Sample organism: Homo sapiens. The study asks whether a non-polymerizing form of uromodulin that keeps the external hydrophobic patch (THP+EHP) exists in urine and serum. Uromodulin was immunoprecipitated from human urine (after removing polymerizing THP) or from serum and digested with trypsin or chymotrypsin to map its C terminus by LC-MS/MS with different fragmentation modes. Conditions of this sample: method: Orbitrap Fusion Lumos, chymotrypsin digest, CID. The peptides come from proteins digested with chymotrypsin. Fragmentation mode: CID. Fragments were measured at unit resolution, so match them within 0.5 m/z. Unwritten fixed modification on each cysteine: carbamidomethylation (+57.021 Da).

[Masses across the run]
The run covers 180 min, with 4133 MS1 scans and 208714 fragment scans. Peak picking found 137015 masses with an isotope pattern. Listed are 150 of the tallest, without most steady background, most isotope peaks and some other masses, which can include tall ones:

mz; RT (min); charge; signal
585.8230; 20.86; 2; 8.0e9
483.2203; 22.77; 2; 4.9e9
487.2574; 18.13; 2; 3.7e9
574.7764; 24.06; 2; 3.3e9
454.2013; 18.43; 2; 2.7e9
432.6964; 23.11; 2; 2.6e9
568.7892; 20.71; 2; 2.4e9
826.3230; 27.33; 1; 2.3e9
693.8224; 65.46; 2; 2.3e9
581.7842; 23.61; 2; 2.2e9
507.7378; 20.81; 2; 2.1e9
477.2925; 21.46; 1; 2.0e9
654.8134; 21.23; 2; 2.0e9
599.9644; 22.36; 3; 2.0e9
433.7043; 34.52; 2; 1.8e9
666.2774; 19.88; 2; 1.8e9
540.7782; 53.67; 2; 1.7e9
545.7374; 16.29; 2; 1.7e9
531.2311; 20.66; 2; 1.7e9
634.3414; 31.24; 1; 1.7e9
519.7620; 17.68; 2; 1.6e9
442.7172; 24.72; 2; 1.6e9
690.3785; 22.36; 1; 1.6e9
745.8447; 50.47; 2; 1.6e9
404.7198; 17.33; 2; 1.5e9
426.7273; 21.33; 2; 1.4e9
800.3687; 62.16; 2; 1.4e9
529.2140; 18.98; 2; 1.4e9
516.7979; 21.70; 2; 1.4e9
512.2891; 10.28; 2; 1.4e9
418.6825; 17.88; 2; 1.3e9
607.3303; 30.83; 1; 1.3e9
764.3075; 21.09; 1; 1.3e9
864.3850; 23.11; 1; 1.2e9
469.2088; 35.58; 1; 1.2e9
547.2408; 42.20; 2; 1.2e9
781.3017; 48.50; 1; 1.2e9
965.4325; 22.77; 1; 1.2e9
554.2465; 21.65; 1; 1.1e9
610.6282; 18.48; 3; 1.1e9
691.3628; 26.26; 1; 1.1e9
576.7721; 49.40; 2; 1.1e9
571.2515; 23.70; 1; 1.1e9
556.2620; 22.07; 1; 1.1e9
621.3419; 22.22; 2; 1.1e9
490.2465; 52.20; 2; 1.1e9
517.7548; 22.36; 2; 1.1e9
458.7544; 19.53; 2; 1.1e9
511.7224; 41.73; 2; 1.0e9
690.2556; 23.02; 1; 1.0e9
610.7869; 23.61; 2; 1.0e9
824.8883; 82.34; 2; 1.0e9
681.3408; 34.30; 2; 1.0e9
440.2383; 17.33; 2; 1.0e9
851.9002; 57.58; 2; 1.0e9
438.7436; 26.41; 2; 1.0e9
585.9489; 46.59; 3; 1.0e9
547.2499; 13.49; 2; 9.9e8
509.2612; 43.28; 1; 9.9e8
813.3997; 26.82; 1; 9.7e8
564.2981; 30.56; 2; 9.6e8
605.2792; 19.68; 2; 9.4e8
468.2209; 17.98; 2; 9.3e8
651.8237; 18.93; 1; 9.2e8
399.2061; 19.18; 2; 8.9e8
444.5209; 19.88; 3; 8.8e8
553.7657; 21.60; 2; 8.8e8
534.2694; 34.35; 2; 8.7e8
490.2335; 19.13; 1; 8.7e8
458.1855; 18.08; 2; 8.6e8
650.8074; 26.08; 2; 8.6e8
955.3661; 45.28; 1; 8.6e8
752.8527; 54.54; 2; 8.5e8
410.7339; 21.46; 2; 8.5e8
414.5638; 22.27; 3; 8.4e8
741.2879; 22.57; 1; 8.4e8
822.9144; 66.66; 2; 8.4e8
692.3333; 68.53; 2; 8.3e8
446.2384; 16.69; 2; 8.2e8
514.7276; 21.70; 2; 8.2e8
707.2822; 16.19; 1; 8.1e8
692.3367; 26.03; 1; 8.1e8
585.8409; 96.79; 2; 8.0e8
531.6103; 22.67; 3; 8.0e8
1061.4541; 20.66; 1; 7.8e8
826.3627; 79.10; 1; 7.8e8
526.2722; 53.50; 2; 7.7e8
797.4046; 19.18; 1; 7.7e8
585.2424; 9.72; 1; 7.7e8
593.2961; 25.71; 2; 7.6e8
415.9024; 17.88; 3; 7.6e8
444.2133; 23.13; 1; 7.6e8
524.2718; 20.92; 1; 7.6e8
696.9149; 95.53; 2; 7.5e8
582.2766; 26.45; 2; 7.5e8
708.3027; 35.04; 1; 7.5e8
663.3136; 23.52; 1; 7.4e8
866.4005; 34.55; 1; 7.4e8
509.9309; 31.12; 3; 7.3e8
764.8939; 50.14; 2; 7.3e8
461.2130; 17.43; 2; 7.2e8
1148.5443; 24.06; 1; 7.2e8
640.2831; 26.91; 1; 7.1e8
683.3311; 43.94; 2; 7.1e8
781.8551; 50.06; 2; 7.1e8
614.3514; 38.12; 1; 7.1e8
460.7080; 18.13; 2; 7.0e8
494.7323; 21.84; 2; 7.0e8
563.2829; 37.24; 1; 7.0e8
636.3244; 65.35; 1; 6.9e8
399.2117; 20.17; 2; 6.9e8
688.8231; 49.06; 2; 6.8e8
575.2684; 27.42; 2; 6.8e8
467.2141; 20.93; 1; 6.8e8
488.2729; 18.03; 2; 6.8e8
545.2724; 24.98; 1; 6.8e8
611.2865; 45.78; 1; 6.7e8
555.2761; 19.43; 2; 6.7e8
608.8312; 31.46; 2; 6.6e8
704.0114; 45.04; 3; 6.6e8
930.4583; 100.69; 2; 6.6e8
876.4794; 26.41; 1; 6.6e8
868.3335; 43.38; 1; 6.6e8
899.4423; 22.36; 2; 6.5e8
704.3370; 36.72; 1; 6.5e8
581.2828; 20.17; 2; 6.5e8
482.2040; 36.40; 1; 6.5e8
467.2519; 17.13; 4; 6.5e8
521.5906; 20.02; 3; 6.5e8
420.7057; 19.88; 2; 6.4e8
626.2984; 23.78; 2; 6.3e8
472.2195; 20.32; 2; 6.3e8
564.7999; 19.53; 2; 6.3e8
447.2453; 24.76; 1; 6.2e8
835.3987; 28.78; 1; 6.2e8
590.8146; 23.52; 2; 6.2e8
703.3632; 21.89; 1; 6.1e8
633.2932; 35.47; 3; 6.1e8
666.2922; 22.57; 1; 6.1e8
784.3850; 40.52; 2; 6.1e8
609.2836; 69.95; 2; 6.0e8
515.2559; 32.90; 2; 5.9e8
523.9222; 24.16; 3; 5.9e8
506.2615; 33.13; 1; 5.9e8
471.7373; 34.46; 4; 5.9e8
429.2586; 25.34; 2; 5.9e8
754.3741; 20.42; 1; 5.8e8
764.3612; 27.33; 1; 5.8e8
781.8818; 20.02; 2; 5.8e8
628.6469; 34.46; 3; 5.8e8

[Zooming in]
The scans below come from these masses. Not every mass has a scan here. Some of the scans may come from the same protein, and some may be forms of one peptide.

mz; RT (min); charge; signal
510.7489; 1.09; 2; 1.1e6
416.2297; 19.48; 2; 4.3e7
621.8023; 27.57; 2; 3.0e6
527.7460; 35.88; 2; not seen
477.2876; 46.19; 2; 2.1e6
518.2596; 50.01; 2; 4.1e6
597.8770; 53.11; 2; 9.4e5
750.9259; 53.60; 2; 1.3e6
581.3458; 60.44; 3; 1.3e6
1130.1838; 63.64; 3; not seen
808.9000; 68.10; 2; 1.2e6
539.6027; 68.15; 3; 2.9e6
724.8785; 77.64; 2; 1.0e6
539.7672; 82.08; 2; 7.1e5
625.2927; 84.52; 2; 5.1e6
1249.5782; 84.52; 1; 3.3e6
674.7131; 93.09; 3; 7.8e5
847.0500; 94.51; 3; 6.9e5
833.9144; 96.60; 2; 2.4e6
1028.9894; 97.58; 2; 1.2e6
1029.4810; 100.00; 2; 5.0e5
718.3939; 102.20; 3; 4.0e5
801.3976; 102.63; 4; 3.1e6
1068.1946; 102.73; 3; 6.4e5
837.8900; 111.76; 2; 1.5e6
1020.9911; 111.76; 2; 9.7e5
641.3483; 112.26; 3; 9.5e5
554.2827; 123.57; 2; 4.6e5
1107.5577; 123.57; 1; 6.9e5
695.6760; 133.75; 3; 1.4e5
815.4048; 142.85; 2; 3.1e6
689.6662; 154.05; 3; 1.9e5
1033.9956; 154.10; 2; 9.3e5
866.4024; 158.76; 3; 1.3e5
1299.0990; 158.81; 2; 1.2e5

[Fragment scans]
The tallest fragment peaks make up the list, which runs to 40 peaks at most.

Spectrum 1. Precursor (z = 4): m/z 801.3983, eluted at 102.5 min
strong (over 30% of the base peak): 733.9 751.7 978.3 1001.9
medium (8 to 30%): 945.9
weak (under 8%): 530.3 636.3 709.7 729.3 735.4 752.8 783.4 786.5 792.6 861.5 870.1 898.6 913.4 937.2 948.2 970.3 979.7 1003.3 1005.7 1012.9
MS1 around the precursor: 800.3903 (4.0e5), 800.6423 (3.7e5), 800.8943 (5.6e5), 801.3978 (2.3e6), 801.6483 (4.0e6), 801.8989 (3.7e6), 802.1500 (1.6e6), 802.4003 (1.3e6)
Ions assigned: 898.6 is y19++ | 945.9 is y29+++ | 978.3 is y30+++ | 1001.9 is y31+++
Best hit: AEAPPGVETDLIDVGFTDDVKKGGPGRGGSGGF
Confidence: fairly confident
Protein: IST1 homolog (IST1, P53990)

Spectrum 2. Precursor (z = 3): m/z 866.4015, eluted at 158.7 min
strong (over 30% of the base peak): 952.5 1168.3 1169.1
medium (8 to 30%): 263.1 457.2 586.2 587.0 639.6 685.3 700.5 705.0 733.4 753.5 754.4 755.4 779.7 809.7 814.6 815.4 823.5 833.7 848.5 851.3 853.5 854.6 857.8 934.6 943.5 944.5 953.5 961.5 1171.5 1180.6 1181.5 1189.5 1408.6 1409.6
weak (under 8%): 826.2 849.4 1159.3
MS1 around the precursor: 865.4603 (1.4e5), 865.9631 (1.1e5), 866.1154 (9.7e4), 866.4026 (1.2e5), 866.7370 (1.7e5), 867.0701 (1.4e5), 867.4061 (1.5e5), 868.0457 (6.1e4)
Ions assigned: 263.1 is y2 | 733.4 is y7 | 961.5 is y9 | 1189.5 is y11 | 853.5 is b10 | 952.5 is b11 | 1180.6 is b13 | 639.6 is b14++ | 1408.6 is b15 | 705.0 is b15++ | 753.5 is b16++ | 1168.3 is b24++ | 943.5 is y9-H2O | 1171.5 is y11-H2O | 934.6 is b11-H2O | 1159.3 is b24-H2O++ | 953.5 is b11 M+1 | 1181.5 is b13 M+1 | 1409.6 is b15 M+1
Best hit: TAPVGGPDGTVPMPMPMPMPSANTPF
Confidence: fairly confident
Protein: IST1 homolog (IST1, P53990)

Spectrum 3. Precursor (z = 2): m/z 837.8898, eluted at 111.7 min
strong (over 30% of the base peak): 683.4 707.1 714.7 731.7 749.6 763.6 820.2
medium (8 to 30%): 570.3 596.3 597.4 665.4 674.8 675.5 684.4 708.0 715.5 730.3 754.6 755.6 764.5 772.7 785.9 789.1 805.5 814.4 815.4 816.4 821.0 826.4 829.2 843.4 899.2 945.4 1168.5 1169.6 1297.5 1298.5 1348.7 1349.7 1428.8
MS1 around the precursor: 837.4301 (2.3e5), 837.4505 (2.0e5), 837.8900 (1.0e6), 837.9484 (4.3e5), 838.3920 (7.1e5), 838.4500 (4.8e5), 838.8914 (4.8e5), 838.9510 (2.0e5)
Ions assigned: 945.4 is y8 | 714.7 is y12++ | 730.3 is b6 | 843.4 is b7 | 1168.5 is b10 | 1297.5 is b11 | 707.1 is b12++ | 763.6 is b13++ | 814.4 is y7-H2O | 826.4 is b7-NH3 | 829.2 is p-H2O++ | 1169.6 is b10 M+1
Best hit: SCPQKELPDLEDLM
Confidence: confident
Protein: Glyoxalase domain-containing protein 4 (GLOD4, Q9HC38)

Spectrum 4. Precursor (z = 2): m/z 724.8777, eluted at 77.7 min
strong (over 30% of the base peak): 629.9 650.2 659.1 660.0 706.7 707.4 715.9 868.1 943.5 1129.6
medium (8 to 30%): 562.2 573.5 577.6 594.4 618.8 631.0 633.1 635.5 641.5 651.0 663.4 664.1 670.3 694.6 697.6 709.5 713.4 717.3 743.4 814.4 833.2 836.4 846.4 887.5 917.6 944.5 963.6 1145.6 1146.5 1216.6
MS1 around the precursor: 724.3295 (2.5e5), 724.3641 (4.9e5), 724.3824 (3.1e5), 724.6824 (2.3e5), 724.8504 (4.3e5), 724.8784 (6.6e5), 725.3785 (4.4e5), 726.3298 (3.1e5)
Ions assigned: 635.5 is y6 | 706.7 is y7 | 963.6 is y10 | 573.5 is b5 | 743.4 is b7 | 814.4 is b8 | 943.5 is b9 | 1129.6 is b11 | 1216.6 is b12 | 715.9 is p-H2O++ | 944.5 is b9 M+1
Best hit: KELDSGLAESVSTL
Confidence: confident
Protein: IST1 homolog (IST1, P53990)

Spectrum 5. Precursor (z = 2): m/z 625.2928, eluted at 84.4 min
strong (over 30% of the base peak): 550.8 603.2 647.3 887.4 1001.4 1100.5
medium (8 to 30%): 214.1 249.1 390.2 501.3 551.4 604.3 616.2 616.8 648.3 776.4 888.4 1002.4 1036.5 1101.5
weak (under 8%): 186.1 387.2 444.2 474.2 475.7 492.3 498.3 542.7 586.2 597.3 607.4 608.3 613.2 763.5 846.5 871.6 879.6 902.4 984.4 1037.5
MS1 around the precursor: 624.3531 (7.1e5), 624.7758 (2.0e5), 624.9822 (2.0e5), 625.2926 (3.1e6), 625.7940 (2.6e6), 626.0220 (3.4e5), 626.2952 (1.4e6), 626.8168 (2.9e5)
Ions assigned: 249.1 is y2 | 647.3 is y6 | 776.4 is y7 | 1036.5 is y9 | 214.1 is b2 | 474.2 is b4 | 603.2 is b5 | 902.4 is b8 | 1001.4 is b9 | 1100.5 is b10 | 586.2 is b5-NH3 | 984.4 is b9-NH3 | 186.1 is a2 | 616.2 is p-H2O++ | 604.3 is b5 M+1 | 648.3 is y6 M+1 | 1002.4 is b9 M+1 | 1037.5 is y9 M+1 | 1101.5 is b10 M+1
Best hit: NVPYEPDSVVM
Confidence: confident
Protein: IST1 homolog (IST1, P53990)

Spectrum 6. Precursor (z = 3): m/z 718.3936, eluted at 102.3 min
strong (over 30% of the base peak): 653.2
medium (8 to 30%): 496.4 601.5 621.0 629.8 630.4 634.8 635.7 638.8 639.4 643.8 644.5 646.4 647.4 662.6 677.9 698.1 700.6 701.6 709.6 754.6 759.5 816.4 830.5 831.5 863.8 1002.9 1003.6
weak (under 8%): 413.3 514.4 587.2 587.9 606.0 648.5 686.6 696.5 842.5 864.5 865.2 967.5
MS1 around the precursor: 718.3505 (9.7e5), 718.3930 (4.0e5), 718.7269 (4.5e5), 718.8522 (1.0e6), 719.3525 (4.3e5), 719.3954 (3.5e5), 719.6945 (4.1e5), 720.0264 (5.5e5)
Ions assigned: 646.4 is y6 | 759.5 is y7 | 830.5 is y8 | 677.9 is y13++ | 864.5 is y17++ | 514.4 is b6 | 686.6 is b8 | 606.0 is b13++ | 662.6 is b14++ | 698.1 is b15++ | 754.6 is b16++ | 1002.9 is b21++ | 496.4 is b6-H2O | 653.2 is b14-H2O++ | 647.4 is y6 M+1 | 831.5 is y8 M+1
Best hit: AGANISGDLKDPAIAIPKGTLM
Confidence: fairly confident
Protein: Solute carrier family 12 member 3 (SLC12A3, P55017)

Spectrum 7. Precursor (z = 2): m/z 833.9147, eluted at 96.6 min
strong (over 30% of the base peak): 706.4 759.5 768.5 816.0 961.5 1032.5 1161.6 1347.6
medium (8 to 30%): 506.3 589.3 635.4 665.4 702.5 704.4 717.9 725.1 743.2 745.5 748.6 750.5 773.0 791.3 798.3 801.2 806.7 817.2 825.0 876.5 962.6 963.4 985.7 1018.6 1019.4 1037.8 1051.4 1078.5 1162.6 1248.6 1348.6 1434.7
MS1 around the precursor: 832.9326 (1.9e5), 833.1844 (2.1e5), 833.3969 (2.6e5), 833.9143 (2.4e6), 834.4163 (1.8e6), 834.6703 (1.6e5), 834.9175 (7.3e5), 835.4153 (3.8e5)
Against scan 4, the neutral mass is about 218.07 Da heavier. The peaks in common include that scan's y6, y7 and y10. Shifted by that mass: that scan's b5 to 791.3 (b7 here), b7 to 961.5 (b9 here), b8 to 1032.5 (b10 here), b9 to 1161.6 (b11 here), b11 to 1347.6 (b13 here).
Ions assigned: 506.3 is y5 | 635.4 is y6 | 706.4 is y7 | 876.5 is y9 | 963.4 is y10 | 1078.5 is y11 | 725.1 is y14++ | 589.3 is b5 | 704.4 is b6 | 791.3 is b7 | 961.5 is b9 | 1032.5 is b10 | 1161.6 is b11 | 1248.6 is b12 | 1347.6 is b13 | 1434.7 is b14 | 717.9 is b14++ | 768.5 is b15++ | 825.0 is p-H2O++ | 962.6 is b9 M+1 | 1162.6 is b11 M+1 | 1348.6 is b13 M+1
Best hit: SMKELDSGLAESVSTL
Confidence: confident
Protein: IST1 homolog (IST1, P53990)

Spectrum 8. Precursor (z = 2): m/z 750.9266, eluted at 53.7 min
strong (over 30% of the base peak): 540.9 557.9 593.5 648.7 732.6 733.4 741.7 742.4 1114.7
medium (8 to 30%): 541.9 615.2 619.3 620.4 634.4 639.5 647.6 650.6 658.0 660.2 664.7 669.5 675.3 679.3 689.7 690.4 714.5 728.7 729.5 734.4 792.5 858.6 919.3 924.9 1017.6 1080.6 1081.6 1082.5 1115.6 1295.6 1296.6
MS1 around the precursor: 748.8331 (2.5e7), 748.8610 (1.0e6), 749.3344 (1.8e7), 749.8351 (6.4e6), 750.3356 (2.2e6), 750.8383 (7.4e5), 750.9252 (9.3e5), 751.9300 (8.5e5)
Ions assigned: 679.3 is y5 | 792.5 is y6 | 1017.6 is y8 | 1114.7 is y9 | 557.9 is y9++ | 593.5 is y10++ | 658.0 is y11++ | 741.7 is p-H2O++ | 1115.6 is y9 M+1
Best hit: SVEAPPKILVERY
Confidence: confident
Protein: IST1 homolog (IST1, P53990)

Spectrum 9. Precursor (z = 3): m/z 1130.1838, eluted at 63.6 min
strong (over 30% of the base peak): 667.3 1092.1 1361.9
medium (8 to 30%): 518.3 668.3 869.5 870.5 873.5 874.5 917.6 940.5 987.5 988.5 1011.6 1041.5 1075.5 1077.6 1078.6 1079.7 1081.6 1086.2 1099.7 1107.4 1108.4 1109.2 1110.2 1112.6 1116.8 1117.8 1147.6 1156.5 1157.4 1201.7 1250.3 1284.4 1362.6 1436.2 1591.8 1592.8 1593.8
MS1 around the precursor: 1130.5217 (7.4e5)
Ions assigned: 518.3 is y4 | 873.5 is y7 | 667.3 is y11++ | 1092.1 is y30+++ | 940.5 is b8 | 1041.5 is b9 | 1156.5 is b10 | 1436.2 is b27++ | 1075.5 is b30+++ | 1362.6 is b26-H2O++ | 1116.8 is y9 or y21++ | 874.5 is y7 M+1 | 1157.4 is b10 M+1
Best hit: DSRPSHEMTDGLVEGEAGTSSEKN(deam)PEEPVRF
Confidence: doubtful
Other contenders: DSRPSHEMTDGLVEGEAGTSSEKNPEEPVRF isolated at M+1 [doubtful]
Deamidation and a 13C precursor both add about 1 Da.
Protein: Solute carrier family 12 member 3 (SLC12A3, P55017), if the peptide is right

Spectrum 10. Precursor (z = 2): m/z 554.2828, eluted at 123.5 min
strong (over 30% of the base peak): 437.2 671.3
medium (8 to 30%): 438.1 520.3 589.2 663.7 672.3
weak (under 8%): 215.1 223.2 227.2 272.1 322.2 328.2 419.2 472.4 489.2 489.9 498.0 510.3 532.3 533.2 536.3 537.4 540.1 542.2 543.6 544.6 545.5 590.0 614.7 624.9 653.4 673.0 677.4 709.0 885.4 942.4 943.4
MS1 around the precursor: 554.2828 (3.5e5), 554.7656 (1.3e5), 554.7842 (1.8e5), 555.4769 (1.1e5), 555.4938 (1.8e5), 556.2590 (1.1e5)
Ions assigned: 223.2 is y2 | 322.2 is y3 | 437.2 is y4 | 671.3 is b6 | 885.4 is b8 | 532.3 is y5-H2O | 653.4 is b6-H2O | 545.5 is p-H2O++ | 438.1 is y4 M+1 | 533.2 is y5-H2O M+1 | 672.3 is b6 M+1
Best hit: VETDLIDVGF
Confidence: confident
Protein: IST1 homolog (IST1, P53990)

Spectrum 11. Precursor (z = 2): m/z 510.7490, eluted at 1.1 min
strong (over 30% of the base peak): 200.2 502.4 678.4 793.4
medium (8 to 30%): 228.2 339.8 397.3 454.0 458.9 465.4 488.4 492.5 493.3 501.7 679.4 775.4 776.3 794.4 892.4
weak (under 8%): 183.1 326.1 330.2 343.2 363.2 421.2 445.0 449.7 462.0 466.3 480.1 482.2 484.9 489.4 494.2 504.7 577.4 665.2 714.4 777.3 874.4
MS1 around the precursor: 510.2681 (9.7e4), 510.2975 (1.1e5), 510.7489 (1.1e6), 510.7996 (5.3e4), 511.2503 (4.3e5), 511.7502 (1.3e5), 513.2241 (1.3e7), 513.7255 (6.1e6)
Ions assigned: 421.2 is y3 | 577.4 is y4 | 678.4 is y5 | 339.8 is y5++ | 793.4 is y6 | 397.3 is y6++ | 454.0 is y7++ | 228.2 is b2 | 343.2 is b3 | 714.4 is b6 | 874.4 is b7 | 775.4 is y6-H2O | 326.1 is b3-NH3 | 200.2 is a2 | 501.7 is p-H2O++ | 679.4 is y5 M+1 | 794.4 is y6 M+1
Best hit: NIDTRNCK
Confidence: confident
Protein: Actin-related protein 2 (ACTR2, P61160)

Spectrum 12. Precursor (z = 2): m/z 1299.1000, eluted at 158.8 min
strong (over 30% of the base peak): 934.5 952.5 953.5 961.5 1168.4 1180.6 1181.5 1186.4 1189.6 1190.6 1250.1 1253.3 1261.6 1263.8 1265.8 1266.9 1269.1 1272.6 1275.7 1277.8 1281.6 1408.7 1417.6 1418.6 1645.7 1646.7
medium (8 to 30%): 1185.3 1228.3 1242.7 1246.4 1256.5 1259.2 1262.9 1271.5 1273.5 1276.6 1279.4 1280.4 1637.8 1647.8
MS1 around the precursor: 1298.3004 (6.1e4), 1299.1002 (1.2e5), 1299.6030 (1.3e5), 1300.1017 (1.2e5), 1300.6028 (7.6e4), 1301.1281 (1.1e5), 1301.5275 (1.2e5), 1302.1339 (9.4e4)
Same neutral mass as scan 2, at another charge and at about the same time. Recurring here: scan 2's b11, b13, b15, y9 and y11.
Ions assigned: 961.5 is y9 | 1189.6 is y11 | 1417.6 is y13 | 1645.7 is y15 | 952.5 is b11 | 1180.6 is b13 | 1277.8 is b14 | 1408.7 is b15 | 934.5 is b11-H2O | 953.5 is b11 M+1 | 1181.5 is b13 M+1 | 1190.6 is y11 M+1 | 1418.6 is y13 M+1 | 1646.7 is y15 M+1
Best hit: TAPVGGPDGTVPMPMPMPMPSANTPF
Confidence: tentative
Protein: IST1 homolog (IST1, P53990), if the peptide is right

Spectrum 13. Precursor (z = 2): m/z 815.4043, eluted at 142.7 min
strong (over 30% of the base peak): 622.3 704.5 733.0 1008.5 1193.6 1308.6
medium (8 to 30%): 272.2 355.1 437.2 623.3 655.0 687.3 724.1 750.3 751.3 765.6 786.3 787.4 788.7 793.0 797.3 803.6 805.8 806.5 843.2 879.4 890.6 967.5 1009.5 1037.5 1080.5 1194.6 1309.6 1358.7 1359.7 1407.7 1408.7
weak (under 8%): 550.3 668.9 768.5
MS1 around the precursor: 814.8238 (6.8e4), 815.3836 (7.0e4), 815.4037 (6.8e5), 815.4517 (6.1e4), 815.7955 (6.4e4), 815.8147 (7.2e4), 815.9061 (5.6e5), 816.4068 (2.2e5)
Against scan 10, the neutral mass is about 522.24 Da heavier. Recurring here: that scan's y4. Moved by the same mass: that scan's b6 to 1193.6 (b12 here), b8 to 1407.7 (b14 here).
Ions assigned: 437.2 is y4 | 550.3 is y5 | 879.4 is y8 | 1008.5 is y9 | 1358.7 is y13 | 272.2 is b3 | 622.3 is b7 | 751.3 is b8 | 967.5 is b10 | 1080.5 is b11 | 1193.6 is b12 | 1308.6 is b13 | 1407.7 is b14 | 806.5 is p-H2O++ | 623.3 is b7 M+1 | 1009.5 is y9 M+1 | 1194.6 is b12 M+1 | 1309.6 is b13 M+1 | 1359.7 is y13 M+1 | 1408.7 is b14 M+1
Best hit: AEAPPGVETDLIDVGF
Confidence: confident
Protein: IST1 homolog (IST1, P53990)

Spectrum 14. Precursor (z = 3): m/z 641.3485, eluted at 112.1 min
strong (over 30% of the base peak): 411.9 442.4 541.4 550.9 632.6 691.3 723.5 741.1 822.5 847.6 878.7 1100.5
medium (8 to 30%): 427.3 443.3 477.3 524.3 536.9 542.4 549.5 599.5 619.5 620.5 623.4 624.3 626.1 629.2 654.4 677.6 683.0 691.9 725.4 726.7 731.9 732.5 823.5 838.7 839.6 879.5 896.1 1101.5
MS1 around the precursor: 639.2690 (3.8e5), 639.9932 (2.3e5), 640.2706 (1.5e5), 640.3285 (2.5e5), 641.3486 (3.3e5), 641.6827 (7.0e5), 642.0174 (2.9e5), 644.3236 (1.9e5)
Ions assigned: 442.4 is y4 | 541.4 is y5 | 654.4 is y6 | 725.4 is y7 | 822.5 is y8 | 411.9 is y8++ | 723.5 is y13++ | 1100.5 is b10 | 550.9 is b10++ | 599.5 is b11++ | 691.3 is b13++ | 741.1 is b14++ | 847.6 is b16++ | 896.1 is b17++ | 524.3 is y5-NH3 | 731.9 is b14-H2O++ | 477.3 is b5 or b9++ | 443.3 is y4 M+1 | 542.4 is y5 M+1 | 823.5 is y8 M+1 | 1101.5 is b10 M+1
Best hit: AGSNFPEHIFPALVGRPI
Confidence: fairly confident
Protein: Actin-related protein 2 (ACTR2, P61160)

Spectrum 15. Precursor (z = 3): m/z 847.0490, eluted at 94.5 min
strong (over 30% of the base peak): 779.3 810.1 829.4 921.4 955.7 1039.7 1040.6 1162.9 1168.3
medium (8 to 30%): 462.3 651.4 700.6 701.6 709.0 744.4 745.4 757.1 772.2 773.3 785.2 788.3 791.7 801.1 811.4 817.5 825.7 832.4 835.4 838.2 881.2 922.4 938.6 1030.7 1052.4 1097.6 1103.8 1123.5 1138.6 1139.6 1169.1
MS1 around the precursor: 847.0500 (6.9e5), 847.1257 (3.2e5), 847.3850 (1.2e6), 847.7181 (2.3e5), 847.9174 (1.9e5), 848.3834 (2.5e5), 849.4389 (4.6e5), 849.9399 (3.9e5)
Ions assigned: 779.3 is y6 | 921.4 is y8 | 1052.4 is y9 | 1123.5 is y10 | 1039.7 is y19++ | 1162.9 is y21++ | 462.3 is b4 | 832.4 is b8 | 651.4 is b12++ | 709.0 is b13++ | 744.4 is b14++ | 810.1 is b15++ | 881.2 is b17++ | 938.6 is b18++ | 1103.8 is b21++ | 1168.3 is b22++ | 1030.7 is y19-H2O++ | 801.1 is b15-H2O++ | 922.4 is y8 M+1
Best hit: SKMDPEGSKLLDDAMAADKSDEW
Confidence: confident
Protein: Glyoxalase domain-containing protein 4 (GLOD4, Q9HC38)

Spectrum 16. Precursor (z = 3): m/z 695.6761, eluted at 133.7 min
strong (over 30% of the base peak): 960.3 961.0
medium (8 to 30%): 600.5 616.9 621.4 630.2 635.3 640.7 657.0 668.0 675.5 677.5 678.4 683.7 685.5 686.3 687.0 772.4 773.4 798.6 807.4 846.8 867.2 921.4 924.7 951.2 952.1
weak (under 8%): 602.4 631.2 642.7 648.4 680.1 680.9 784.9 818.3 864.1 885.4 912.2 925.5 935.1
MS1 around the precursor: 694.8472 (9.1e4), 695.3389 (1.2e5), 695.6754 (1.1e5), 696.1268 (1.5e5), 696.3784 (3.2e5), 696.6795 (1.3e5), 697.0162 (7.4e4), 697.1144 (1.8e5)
Ions assigned: 602.4 is y5 | 772.4 is y7 | 885.4 is y8 | 935.1 is y17++ | 921.4 is b9 | 600.5 is b11++ | 657.0 is b12++ | 685.5 is b13++ | 798.6 is b15++ | 867.2 is b16++ | 924.7 is b17++ | 960.3 is b18++ | 773.4 is y7 M+1
Best hit: QSAHPATVEDYIGILHDAF isolated at M+1
Confidence: confident
Protein: Solute carrier family 12 member 3 (SLC12A3, P55017)

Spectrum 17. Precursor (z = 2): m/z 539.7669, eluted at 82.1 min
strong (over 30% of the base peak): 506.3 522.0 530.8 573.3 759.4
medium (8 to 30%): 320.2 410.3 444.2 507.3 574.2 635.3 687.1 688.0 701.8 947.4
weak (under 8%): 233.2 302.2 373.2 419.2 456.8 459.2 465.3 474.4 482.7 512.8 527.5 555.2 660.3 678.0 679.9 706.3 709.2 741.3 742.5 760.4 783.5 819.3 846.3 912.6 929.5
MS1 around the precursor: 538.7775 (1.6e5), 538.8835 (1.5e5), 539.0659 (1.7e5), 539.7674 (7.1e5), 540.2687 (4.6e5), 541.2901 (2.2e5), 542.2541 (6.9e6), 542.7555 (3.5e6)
Against scan 4, the neutral mass is about 370.22 Da lighter. Recurring here: that scan's y6 and y7. Shifted by that mass: scan 4's b7 to 373.2 (b4 here), b8 to 444.2 (b5 here), b9 to 573.3 (b6 here), b11 to 759.4 (b8 here), b12 to 846.3 (b9 here).
Ions assigned: 233.2 is y2 | 320.2 is y3 | 419.2 is y4 | 506.3 is y5 | 635.3 is y6 | 706.3 is y7 | 373.2 is b4 | 444.2 is b5 | 573.3 is b6 | 660.3 is b7 | 759.4 is b8 | 846.3 is b9 | 947.4 is b10 | 302.2 is y3-H2O | 555.2 is b6-H2O | 741.3 is b8-H2O | 929.5 is b10-H2O | 530.8 is p-H2O++ | 507.3 is y5 M+1 | 574.2 is b6 M+1 | 760.4 is b8 M+1
Best hit: DSGLAESVSTL
Confidence: confident
Protein: IST1 homolog (IST1, P53990)

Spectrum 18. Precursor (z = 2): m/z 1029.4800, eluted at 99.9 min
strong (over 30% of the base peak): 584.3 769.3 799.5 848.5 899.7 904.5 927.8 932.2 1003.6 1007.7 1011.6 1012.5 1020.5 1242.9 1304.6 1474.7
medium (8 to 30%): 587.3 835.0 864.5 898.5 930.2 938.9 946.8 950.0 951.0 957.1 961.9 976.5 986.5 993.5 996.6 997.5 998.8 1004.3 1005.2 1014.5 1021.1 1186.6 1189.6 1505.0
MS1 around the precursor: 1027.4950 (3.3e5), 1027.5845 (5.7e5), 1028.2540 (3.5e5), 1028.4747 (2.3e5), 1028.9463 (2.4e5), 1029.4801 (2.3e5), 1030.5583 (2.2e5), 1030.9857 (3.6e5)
Ions assigned: 584.3 is y5 | 799.5 is y15++ | 904.5 is y17++ | 1189.6 is b11 | 1304.6 is b12 | 1474.7 is b14 | 1014.5 is a10 | 1020.5 is p-H2O++
Best hit: SYPLPKGPSDFN(deam)GLPM(ox)GTY
Confidence: fairly confident
Protein: IST1 homolog (IST1, P53990)

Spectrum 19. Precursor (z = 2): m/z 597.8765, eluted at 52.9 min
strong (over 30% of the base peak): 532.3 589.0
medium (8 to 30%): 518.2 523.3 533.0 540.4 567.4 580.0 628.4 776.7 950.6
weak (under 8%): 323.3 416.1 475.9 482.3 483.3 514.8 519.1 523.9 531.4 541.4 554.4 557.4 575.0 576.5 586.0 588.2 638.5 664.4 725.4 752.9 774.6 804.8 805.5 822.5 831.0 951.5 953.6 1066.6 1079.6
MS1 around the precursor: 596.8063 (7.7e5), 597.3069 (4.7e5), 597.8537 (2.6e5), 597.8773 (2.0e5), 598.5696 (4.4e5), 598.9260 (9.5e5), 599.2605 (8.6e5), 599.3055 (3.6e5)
Ions assigned: 567.4 is y5 | 638.5 is y6 | 953.6 is y9 | 1066.6 is y10 | 557.4 is b5 | 628.4 is b6 | 725.4 is b7 | 822.5 is b8 | 950.6 is b9 | 532.3 is b10++ | 540.4 is b5-NH3 | 805.5 is b8-NH3 | 523.3 is b10-H2O++ | 589.0 is p-H2O++ | 951.5 is b9 M+1
Best hit: KLSVEAPPKIL
Confidence: confident
Protein: IST1 homolog (IST1, P53990)

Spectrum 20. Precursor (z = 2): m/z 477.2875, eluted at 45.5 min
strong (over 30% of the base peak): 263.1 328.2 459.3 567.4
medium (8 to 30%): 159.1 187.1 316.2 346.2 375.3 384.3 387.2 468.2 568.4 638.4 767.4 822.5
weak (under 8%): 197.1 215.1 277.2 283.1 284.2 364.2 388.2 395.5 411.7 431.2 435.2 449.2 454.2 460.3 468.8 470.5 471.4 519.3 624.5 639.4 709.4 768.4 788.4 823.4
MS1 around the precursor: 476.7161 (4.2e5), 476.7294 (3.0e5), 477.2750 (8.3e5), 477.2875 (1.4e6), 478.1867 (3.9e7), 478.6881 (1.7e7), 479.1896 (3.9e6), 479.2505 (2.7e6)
Relative to scan 19, this peptide measures about 241.18 Da lighter. The peaks in common include scan 19's y5 and y6. Moved by the same mass: that scan's b5 to 316.2 (b3 here), b6 to 387.2 (b4 here), b9 to 709.4 (b7 here).
Ions assigned: 470.5 is y4 | 567.4 is y5 | 638.4 is y6 | 767.4 is y7 | 384.3 is y7++ | 187.1 is b2 | 316.2 is b3 | 387.2 is b4 | 709.4 is b7 | 822.5 is b8 | 375.3 is y7-H2O++ | 346.2 is b7-H2O++ | 159.1 is a2 | 468.2 is p-H2O++ | 388.2 is b4 M+1 | 568.4 is y5 M+1 | 639.4 is y6 M+1 | 768.4 is y7 M+1 | 823.4 is b8 M+1
Best hit: SVEAPPKIL
Confidence: confident
Protein: IST1 homolog (IST1, P53990)

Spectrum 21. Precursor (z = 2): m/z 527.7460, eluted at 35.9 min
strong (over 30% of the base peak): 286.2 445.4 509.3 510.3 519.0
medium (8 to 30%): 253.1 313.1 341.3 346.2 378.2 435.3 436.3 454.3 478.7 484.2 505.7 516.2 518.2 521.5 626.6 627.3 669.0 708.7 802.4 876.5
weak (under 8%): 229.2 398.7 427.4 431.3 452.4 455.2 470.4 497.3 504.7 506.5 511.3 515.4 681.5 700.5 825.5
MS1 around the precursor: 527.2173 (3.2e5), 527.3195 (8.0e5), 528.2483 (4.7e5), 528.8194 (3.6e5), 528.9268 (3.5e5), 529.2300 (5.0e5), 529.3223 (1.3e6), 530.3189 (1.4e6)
Ions assigned: -
Best hit: unknown

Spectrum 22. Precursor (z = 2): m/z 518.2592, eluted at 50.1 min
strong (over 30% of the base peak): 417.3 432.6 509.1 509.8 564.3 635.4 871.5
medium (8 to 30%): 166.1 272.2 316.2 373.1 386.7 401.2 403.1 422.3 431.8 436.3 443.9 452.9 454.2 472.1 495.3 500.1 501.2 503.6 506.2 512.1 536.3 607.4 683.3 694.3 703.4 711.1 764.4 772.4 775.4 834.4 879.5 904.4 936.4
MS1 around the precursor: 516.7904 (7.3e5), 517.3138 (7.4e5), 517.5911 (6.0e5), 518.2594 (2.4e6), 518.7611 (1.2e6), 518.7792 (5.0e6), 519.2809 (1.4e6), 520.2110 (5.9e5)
Ions assigned: 417.3 is y3 | 564.3 is y4 | 635.4 is y5 | 764.4 is y6 | 879.5 is y7 | 936.4 is y8 | 272.2 is b3 | 401.2 is b4 | 472.1 is b5 | 775.4 is b7 | 904.4 is b8 | 452.9 is b8++ | 454.2 is b5-H2O | 509.1 is p-H2O++
Best hit: VGDEAFREL
Confidence: confident
Protein: Glyoxalase domain-containing protein 4 (GLOD4, Q9HC38)

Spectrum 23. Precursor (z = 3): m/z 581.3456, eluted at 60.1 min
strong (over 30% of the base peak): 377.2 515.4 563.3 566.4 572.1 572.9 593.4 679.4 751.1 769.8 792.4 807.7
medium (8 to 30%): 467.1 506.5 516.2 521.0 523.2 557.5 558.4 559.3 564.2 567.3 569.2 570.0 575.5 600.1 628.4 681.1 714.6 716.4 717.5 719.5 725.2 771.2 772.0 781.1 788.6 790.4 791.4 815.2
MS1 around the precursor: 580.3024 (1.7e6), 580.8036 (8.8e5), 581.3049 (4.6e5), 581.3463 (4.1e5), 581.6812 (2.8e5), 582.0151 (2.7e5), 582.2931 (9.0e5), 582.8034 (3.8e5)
Relative to scan 8, this peptide measures about 241.18 Da heavier. The peaks in common include scan 8's y5, y6 and y10++.
Ions assigned: 566.4 is y4 | 679.4 is y5 | 792.4 is y6 | 593.4 is y10++ | 751.1 is y13++ | 807.7 is y14++ | 628.4 is b6 | 781.1 is b14++ | 467.1 is y3 or b9-H2O++ | 575.5 is p-H2O+++ | 567.3 is y4 M+1
Best hit: KLSVEAPPKILVERY
Confidence: confident
Protein: IST1 homolog (IST1, P53990)

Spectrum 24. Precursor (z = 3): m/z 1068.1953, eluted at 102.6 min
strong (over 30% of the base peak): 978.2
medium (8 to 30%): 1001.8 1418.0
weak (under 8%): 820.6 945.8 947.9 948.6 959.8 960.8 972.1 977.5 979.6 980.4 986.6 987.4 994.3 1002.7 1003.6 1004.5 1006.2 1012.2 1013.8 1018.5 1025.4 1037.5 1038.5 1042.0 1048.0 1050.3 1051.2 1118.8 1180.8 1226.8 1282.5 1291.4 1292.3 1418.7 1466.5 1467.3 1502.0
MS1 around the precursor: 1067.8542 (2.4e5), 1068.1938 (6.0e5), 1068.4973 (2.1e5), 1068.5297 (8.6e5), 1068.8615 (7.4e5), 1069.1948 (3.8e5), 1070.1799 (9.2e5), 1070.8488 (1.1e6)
Same neutral mass as scan 1, in a different charge state and at about the same time. The peaks in common include scan 1's y29+++, y30+++ and y31+++.
Ions assigned: 947.9 is y20++ | 1291.4 is y26++ | 1418.0 is y29++ | 945.8 is y29+++ | 1466.5 is y30++ | 978.2 is y30+++ | 1001.8 is y31+++ | 1418.7 is b29++
Best hit: AEAPPGVETDLIDVGFTDDVKKGGPGRGGSGGF
Confidence: fairly confident
Protein: IST1 homolog (IST1, P53990)

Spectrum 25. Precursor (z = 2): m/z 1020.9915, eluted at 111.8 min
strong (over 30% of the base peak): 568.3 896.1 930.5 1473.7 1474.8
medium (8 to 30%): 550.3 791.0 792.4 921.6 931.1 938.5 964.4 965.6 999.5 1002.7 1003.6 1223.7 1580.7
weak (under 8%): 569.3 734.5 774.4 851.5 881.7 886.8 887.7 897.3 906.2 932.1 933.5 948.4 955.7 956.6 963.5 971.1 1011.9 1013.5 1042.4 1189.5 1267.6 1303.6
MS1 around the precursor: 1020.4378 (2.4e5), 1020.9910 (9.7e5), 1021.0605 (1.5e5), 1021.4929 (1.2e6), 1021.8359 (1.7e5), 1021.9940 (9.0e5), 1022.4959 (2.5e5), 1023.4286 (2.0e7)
Relative to scan 18, this peptide measures about 16.98 Da lighter. The peaks in common include scan 18's b11. Moved by the same mass, divided by the ion's charge: that scan's y15++ to 791.0, y17++ to 896.1.
Ions assigned: 568.3 is y5 | 999.5 is y9 | 1580.7 is y15 | 791.0 is y15++ | 896.1 is y17++ | 1189.5 is b11 | 1303.6 is b12 | 1473.7 is b14 | 851.5 is b16++ | 930.5 is b18++ | 550.3 is y5-H2O | 921.6 is b18-H2O++ | 1011.9 is p-H2O++ | 569.3 is y5 M+1 | 1474.8 is b14 M+1
Best hit: SYPLPKGPSDFNGLPMGTY
Confidence: fairly confident
Protein: IST1 homolog (IST1, P53990)

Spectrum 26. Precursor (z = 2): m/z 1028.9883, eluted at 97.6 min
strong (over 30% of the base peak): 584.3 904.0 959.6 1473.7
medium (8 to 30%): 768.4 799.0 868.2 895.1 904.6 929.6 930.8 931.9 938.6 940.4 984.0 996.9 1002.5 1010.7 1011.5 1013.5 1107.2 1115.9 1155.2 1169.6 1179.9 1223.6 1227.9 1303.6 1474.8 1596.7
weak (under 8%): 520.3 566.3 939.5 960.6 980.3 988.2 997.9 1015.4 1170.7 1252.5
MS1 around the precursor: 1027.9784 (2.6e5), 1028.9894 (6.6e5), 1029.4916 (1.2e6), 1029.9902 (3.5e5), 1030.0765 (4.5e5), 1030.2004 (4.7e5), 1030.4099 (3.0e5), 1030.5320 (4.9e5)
Compared with scan 25, this peptide measures about 15.99 Da heavier. The peaks in common include scan 25's b12 and b14. Moved by the same mass, divided by the ion's charge: that scan's b18++ to 938.6, y5 to 584.3, y9 to 1015.4, y15 to 1596.7, y15++ to 799.0.
Ions assigned: 584.3 is y5 | 868.2 is y8 | 1015.4 is y9 | 1596.7 is y15 | 799.0 is y15++ | 904.0 is y17++ | 1303.6 is b12 | 1473.7 is b14 | 938.6 is b18++ | 566.3 is y5-H2O | 895.1 is y17-H2O++ | 1474.8 is b14 M+1
Best hit: SYPLPKGPSDFNGLPM(ox)GTY
Confidence: fairly confident
Protein: IST1 homolog (IST1, P53990)

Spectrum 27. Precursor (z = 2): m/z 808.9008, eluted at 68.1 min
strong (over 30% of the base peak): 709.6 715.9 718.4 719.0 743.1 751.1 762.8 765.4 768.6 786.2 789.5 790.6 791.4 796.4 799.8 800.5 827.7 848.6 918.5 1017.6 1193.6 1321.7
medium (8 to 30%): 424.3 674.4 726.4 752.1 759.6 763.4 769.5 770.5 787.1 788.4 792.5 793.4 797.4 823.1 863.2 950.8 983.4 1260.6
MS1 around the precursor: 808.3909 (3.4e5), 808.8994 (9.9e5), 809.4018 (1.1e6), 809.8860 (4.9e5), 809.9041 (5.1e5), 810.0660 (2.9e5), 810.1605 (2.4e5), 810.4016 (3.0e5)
Ions assigned: 424.3 is y3 | 674.4 is y5 | 789.5 is y6 | 918.5 is y7 | 1017.6 is y8 | 1260.6 is y10 | 715.9 is y12++ | 765.4 is y13++ | 1193.6 is b11 | 1321.7 is b12 | 718.4 is b13++ | 799.8 is p-H2O++
Best hit: SVGLNEVEDHIKNY
Confidence: confident
Protein: Solute carrier family 12 member 3 (SLC12A3, P55017)

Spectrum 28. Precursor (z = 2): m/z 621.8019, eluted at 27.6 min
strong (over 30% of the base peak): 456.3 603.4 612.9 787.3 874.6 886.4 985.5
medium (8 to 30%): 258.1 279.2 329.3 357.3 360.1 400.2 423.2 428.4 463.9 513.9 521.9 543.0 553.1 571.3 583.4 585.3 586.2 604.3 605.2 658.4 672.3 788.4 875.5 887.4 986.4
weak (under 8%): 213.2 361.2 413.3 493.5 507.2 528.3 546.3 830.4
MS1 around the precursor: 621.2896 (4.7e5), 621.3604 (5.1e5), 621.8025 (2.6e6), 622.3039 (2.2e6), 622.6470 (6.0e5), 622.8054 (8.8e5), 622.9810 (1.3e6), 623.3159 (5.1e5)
Ions assigned: 413.3 is y4 | 528.3 is y5 | 585.3 is y6 | 672.3 is y7 | 787.3 is y8 | 886.4 is y9 | 985.5 is y10 | 493.5 is y10++ | 543.0 is y11++ | 258.1 is b3 | 357.3 is b4 | 456.3 is b5 | 571.3 is b6 | 658.4 is b7 | 830.4 is b9 | 329.3 is a4 | 428.4 is a5 | 612.9 is p-H2O++ | 586.2 is y6 M+1 | 788.4 is y8 M+1
Best hit: TGVVVDSGDGVTH
Confidence: confident
Protein: Actin-related protein 2 (ACTR2, P61160)

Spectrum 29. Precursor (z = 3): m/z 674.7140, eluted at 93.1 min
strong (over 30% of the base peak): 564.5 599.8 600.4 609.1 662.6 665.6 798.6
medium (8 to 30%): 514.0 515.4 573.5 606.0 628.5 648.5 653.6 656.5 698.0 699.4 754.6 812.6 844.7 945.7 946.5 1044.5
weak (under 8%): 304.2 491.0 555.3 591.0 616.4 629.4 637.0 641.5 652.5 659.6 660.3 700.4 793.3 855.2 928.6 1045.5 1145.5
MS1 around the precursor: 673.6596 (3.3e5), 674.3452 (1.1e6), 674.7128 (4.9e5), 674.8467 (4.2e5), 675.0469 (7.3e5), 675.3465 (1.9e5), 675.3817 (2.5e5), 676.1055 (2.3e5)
Relative to scan 6, this peptide measures about 131.04 Da lighter. The peaks in common include scan 6's b13++, b14++, b15++ and b16++. Moved by the same mass, divided by the ion's charge: scan 6's y6 to 515.4 (y5 here), y7 to 628.5 (y6 here), y8 to 699.4 (y7 here), y17++ to 798.6 (y16++ here).
Ions assigned: 515.4 is y5 | 628.5 is y6 | 699.4 is y7 | 812.6 is y8 | 491.0 is y10++ | 798.6 is y16++ | 855.2 is y17++ | 606.0 is b13++ | 662.6 is b14++ | 698.0 is b15++ | 754.6 is b16++ | 653.6 is b14-H2O++ | 629.4 is y6 M+1 | 700.4 is y7 M+1
Best hit: AGANISGDLKDPAIAIPKGTL
Confidence: fairly confident
Protein: Solute carrier family 12 member 3 (SLC12A3, P55017)

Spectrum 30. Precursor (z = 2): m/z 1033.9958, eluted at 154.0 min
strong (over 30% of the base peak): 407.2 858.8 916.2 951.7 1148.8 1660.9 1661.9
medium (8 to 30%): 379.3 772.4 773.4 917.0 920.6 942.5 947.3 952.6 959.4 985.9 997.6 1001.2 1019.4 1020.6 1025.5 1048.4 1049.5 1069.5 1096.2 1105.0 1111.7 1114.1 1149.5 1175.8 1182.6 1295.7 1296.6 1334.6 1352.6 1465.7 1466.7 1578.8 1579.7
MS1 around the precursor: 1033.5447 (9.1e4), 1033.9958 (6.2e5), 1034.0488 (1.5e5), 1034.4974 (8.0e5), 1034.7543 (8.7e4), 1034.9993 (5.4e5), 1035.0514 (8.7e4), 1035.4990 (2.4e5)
Ions assigned: 772.4 is y7 | 1048.4 is y9 | 1660.9 is y15 | 407.2 is b4 | 1019.4 is b10 | 1182.6 is b11 | 1295.7 is b12 | 1352.6 is b13 | 1465.7 is b14 | 1578.8 is b15 | 858.8 is b16++ | 916.2 is b17++ | 951.7 is b18++ | 1334.6 is b13-H2O | 1049.5 is y9 M+1 | 1466.7 is b14 M+1 | 1579.7 is b15 M+1 | 1661.9 is y15 M+1
Best hit: (pyro)-QSAHPATVEDYIGILHDAF
Confidence: confident
Protein: Solute carrier family 12 member 3 (SLC12A3, P55017)

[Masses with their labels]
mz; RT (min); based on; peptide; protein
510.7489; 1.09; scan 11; NIDTRNCK; ACTR2
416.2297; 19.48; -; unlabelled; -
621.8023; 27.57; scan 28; TGVVVDSGDGVTH; ACTR2
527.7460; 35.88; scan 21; unlabelled; -
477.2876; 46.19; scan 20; SVEAPPKIL; IST1
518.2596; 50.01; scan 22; VGDEAFREL; GLOD4
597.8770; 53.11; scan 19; KLSVEAPPKIL; IST1
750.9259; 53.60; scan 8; SVEAPPKILVERY; IST1
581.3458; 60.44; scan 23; KLSVEAPPKILVERY; IST1
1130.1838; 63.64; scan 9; DSRPSHEMTDGLVEGEAGTSSEKN(deam)PEEPVRF (only a guess); SLC12A3, if the peptide is right
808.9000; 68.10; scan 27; SVGLNEVEDHIKNY; SLC12A3
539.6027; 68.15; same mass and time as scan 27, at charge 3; SVGLNEVEDHIKNY; SLC12A3
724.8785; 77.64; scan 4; KELDSGLAESVSTL; IST1
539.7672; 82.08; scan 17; DSGLAESVSTL; IST1
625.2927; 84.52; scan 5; NVPYEPDSVVM; IST1
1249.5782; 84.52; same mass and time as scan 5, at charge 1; NVPYEPDSVVM; IST1
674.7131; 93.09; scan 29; AGANISGDLKDPAIAIPKGTL; SLC12A3
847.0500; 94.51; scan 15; SKMDPEGSKLLDDAMAADKSDEW; GLOD4
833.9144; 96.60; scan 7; SMKELDSGLAESVSTL; IST1
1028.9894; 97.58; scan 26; SYPLPKGPSDFNGLPM(ox)GTY; IST1
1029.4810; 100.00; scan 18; SYPLPKGPSDFN(deam)GLPM(ox)GTY; IST1
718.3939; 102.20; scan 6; AGANISGDLKDPAIAIPKGTLM; SLC12A3
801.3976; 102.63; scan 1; AEAPPGVETDLIDVGFTDDVKKGGPGRGGSGGF; IST1
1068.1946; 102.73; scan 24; AEAPPGVETDLIDVGFTDDVKKGGPGRGGSGGF; IST1
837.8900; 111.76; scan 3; SCPQKELPDLEDLM; GLOD4
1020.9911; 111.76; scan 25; SYPLPKGPSDFNGLPMGTY; IST1
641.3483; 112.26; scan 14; AGSNFPEHIFPALVGRPI; ACTR2
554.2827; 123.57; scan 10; VETDLIDVGF; IST1
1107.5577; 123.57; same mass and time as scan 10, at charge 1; VETDLIDVGF; IST1
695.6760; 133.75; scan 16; QSAHPATVEDYIGILHDAF isolated at M+1; SLC12A3
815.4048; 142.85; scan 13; AEAPPGVETDLIDVGF; IST1
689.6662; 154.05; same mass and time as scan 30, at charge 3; (pyro)-QSAHPATVEDYIGILHDAF; SLC12A3
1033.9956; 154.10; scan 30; (pyro)-QSAHPATVEDYIGILHDAF; SLC12A3
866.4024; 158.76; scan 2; TAPVGGPDGTVPMPMPMPMPSANTPF; IST1
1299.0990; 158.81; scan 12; TAPVGGPDGTVPMPMPMPMPSANTPF (uncertain); IST1, if the peptide is right

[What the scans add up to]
- Scans 1, 2, 4, 5, 7, 8, 10, 13, 17, 18, 19, 20, 23, 24, 25 and 26: 13 peptides of IST1 homolog (IST1, P53990). These scans cover residues 88-103, 151-165 and 174-262 of its 364 residues. Scan 12 may belong here too.
- Scans 3, 15 and 22: 3 peptides of Glyoxalase domain-containing protein 4 (GLOD4, Q9HC38). These scans cover residues 220-233 and 271-302 of its 313 residues.
- Scans 6, 16, 27, 29 and 30: 4 peptides of Solute carrier family 12 member 3 (SLC12A3, P55017). These scans cover residues 356-377, 628-641 and 747-765 of its 1021 residues. Scan 9 may belong here too.
- Scans 11, 14 and 28: 3 peptides of Actin-related protein 2 (ACTR2, P61160). These scans cover residues 23-40, 99-106 and 153-165 of its 394 residues.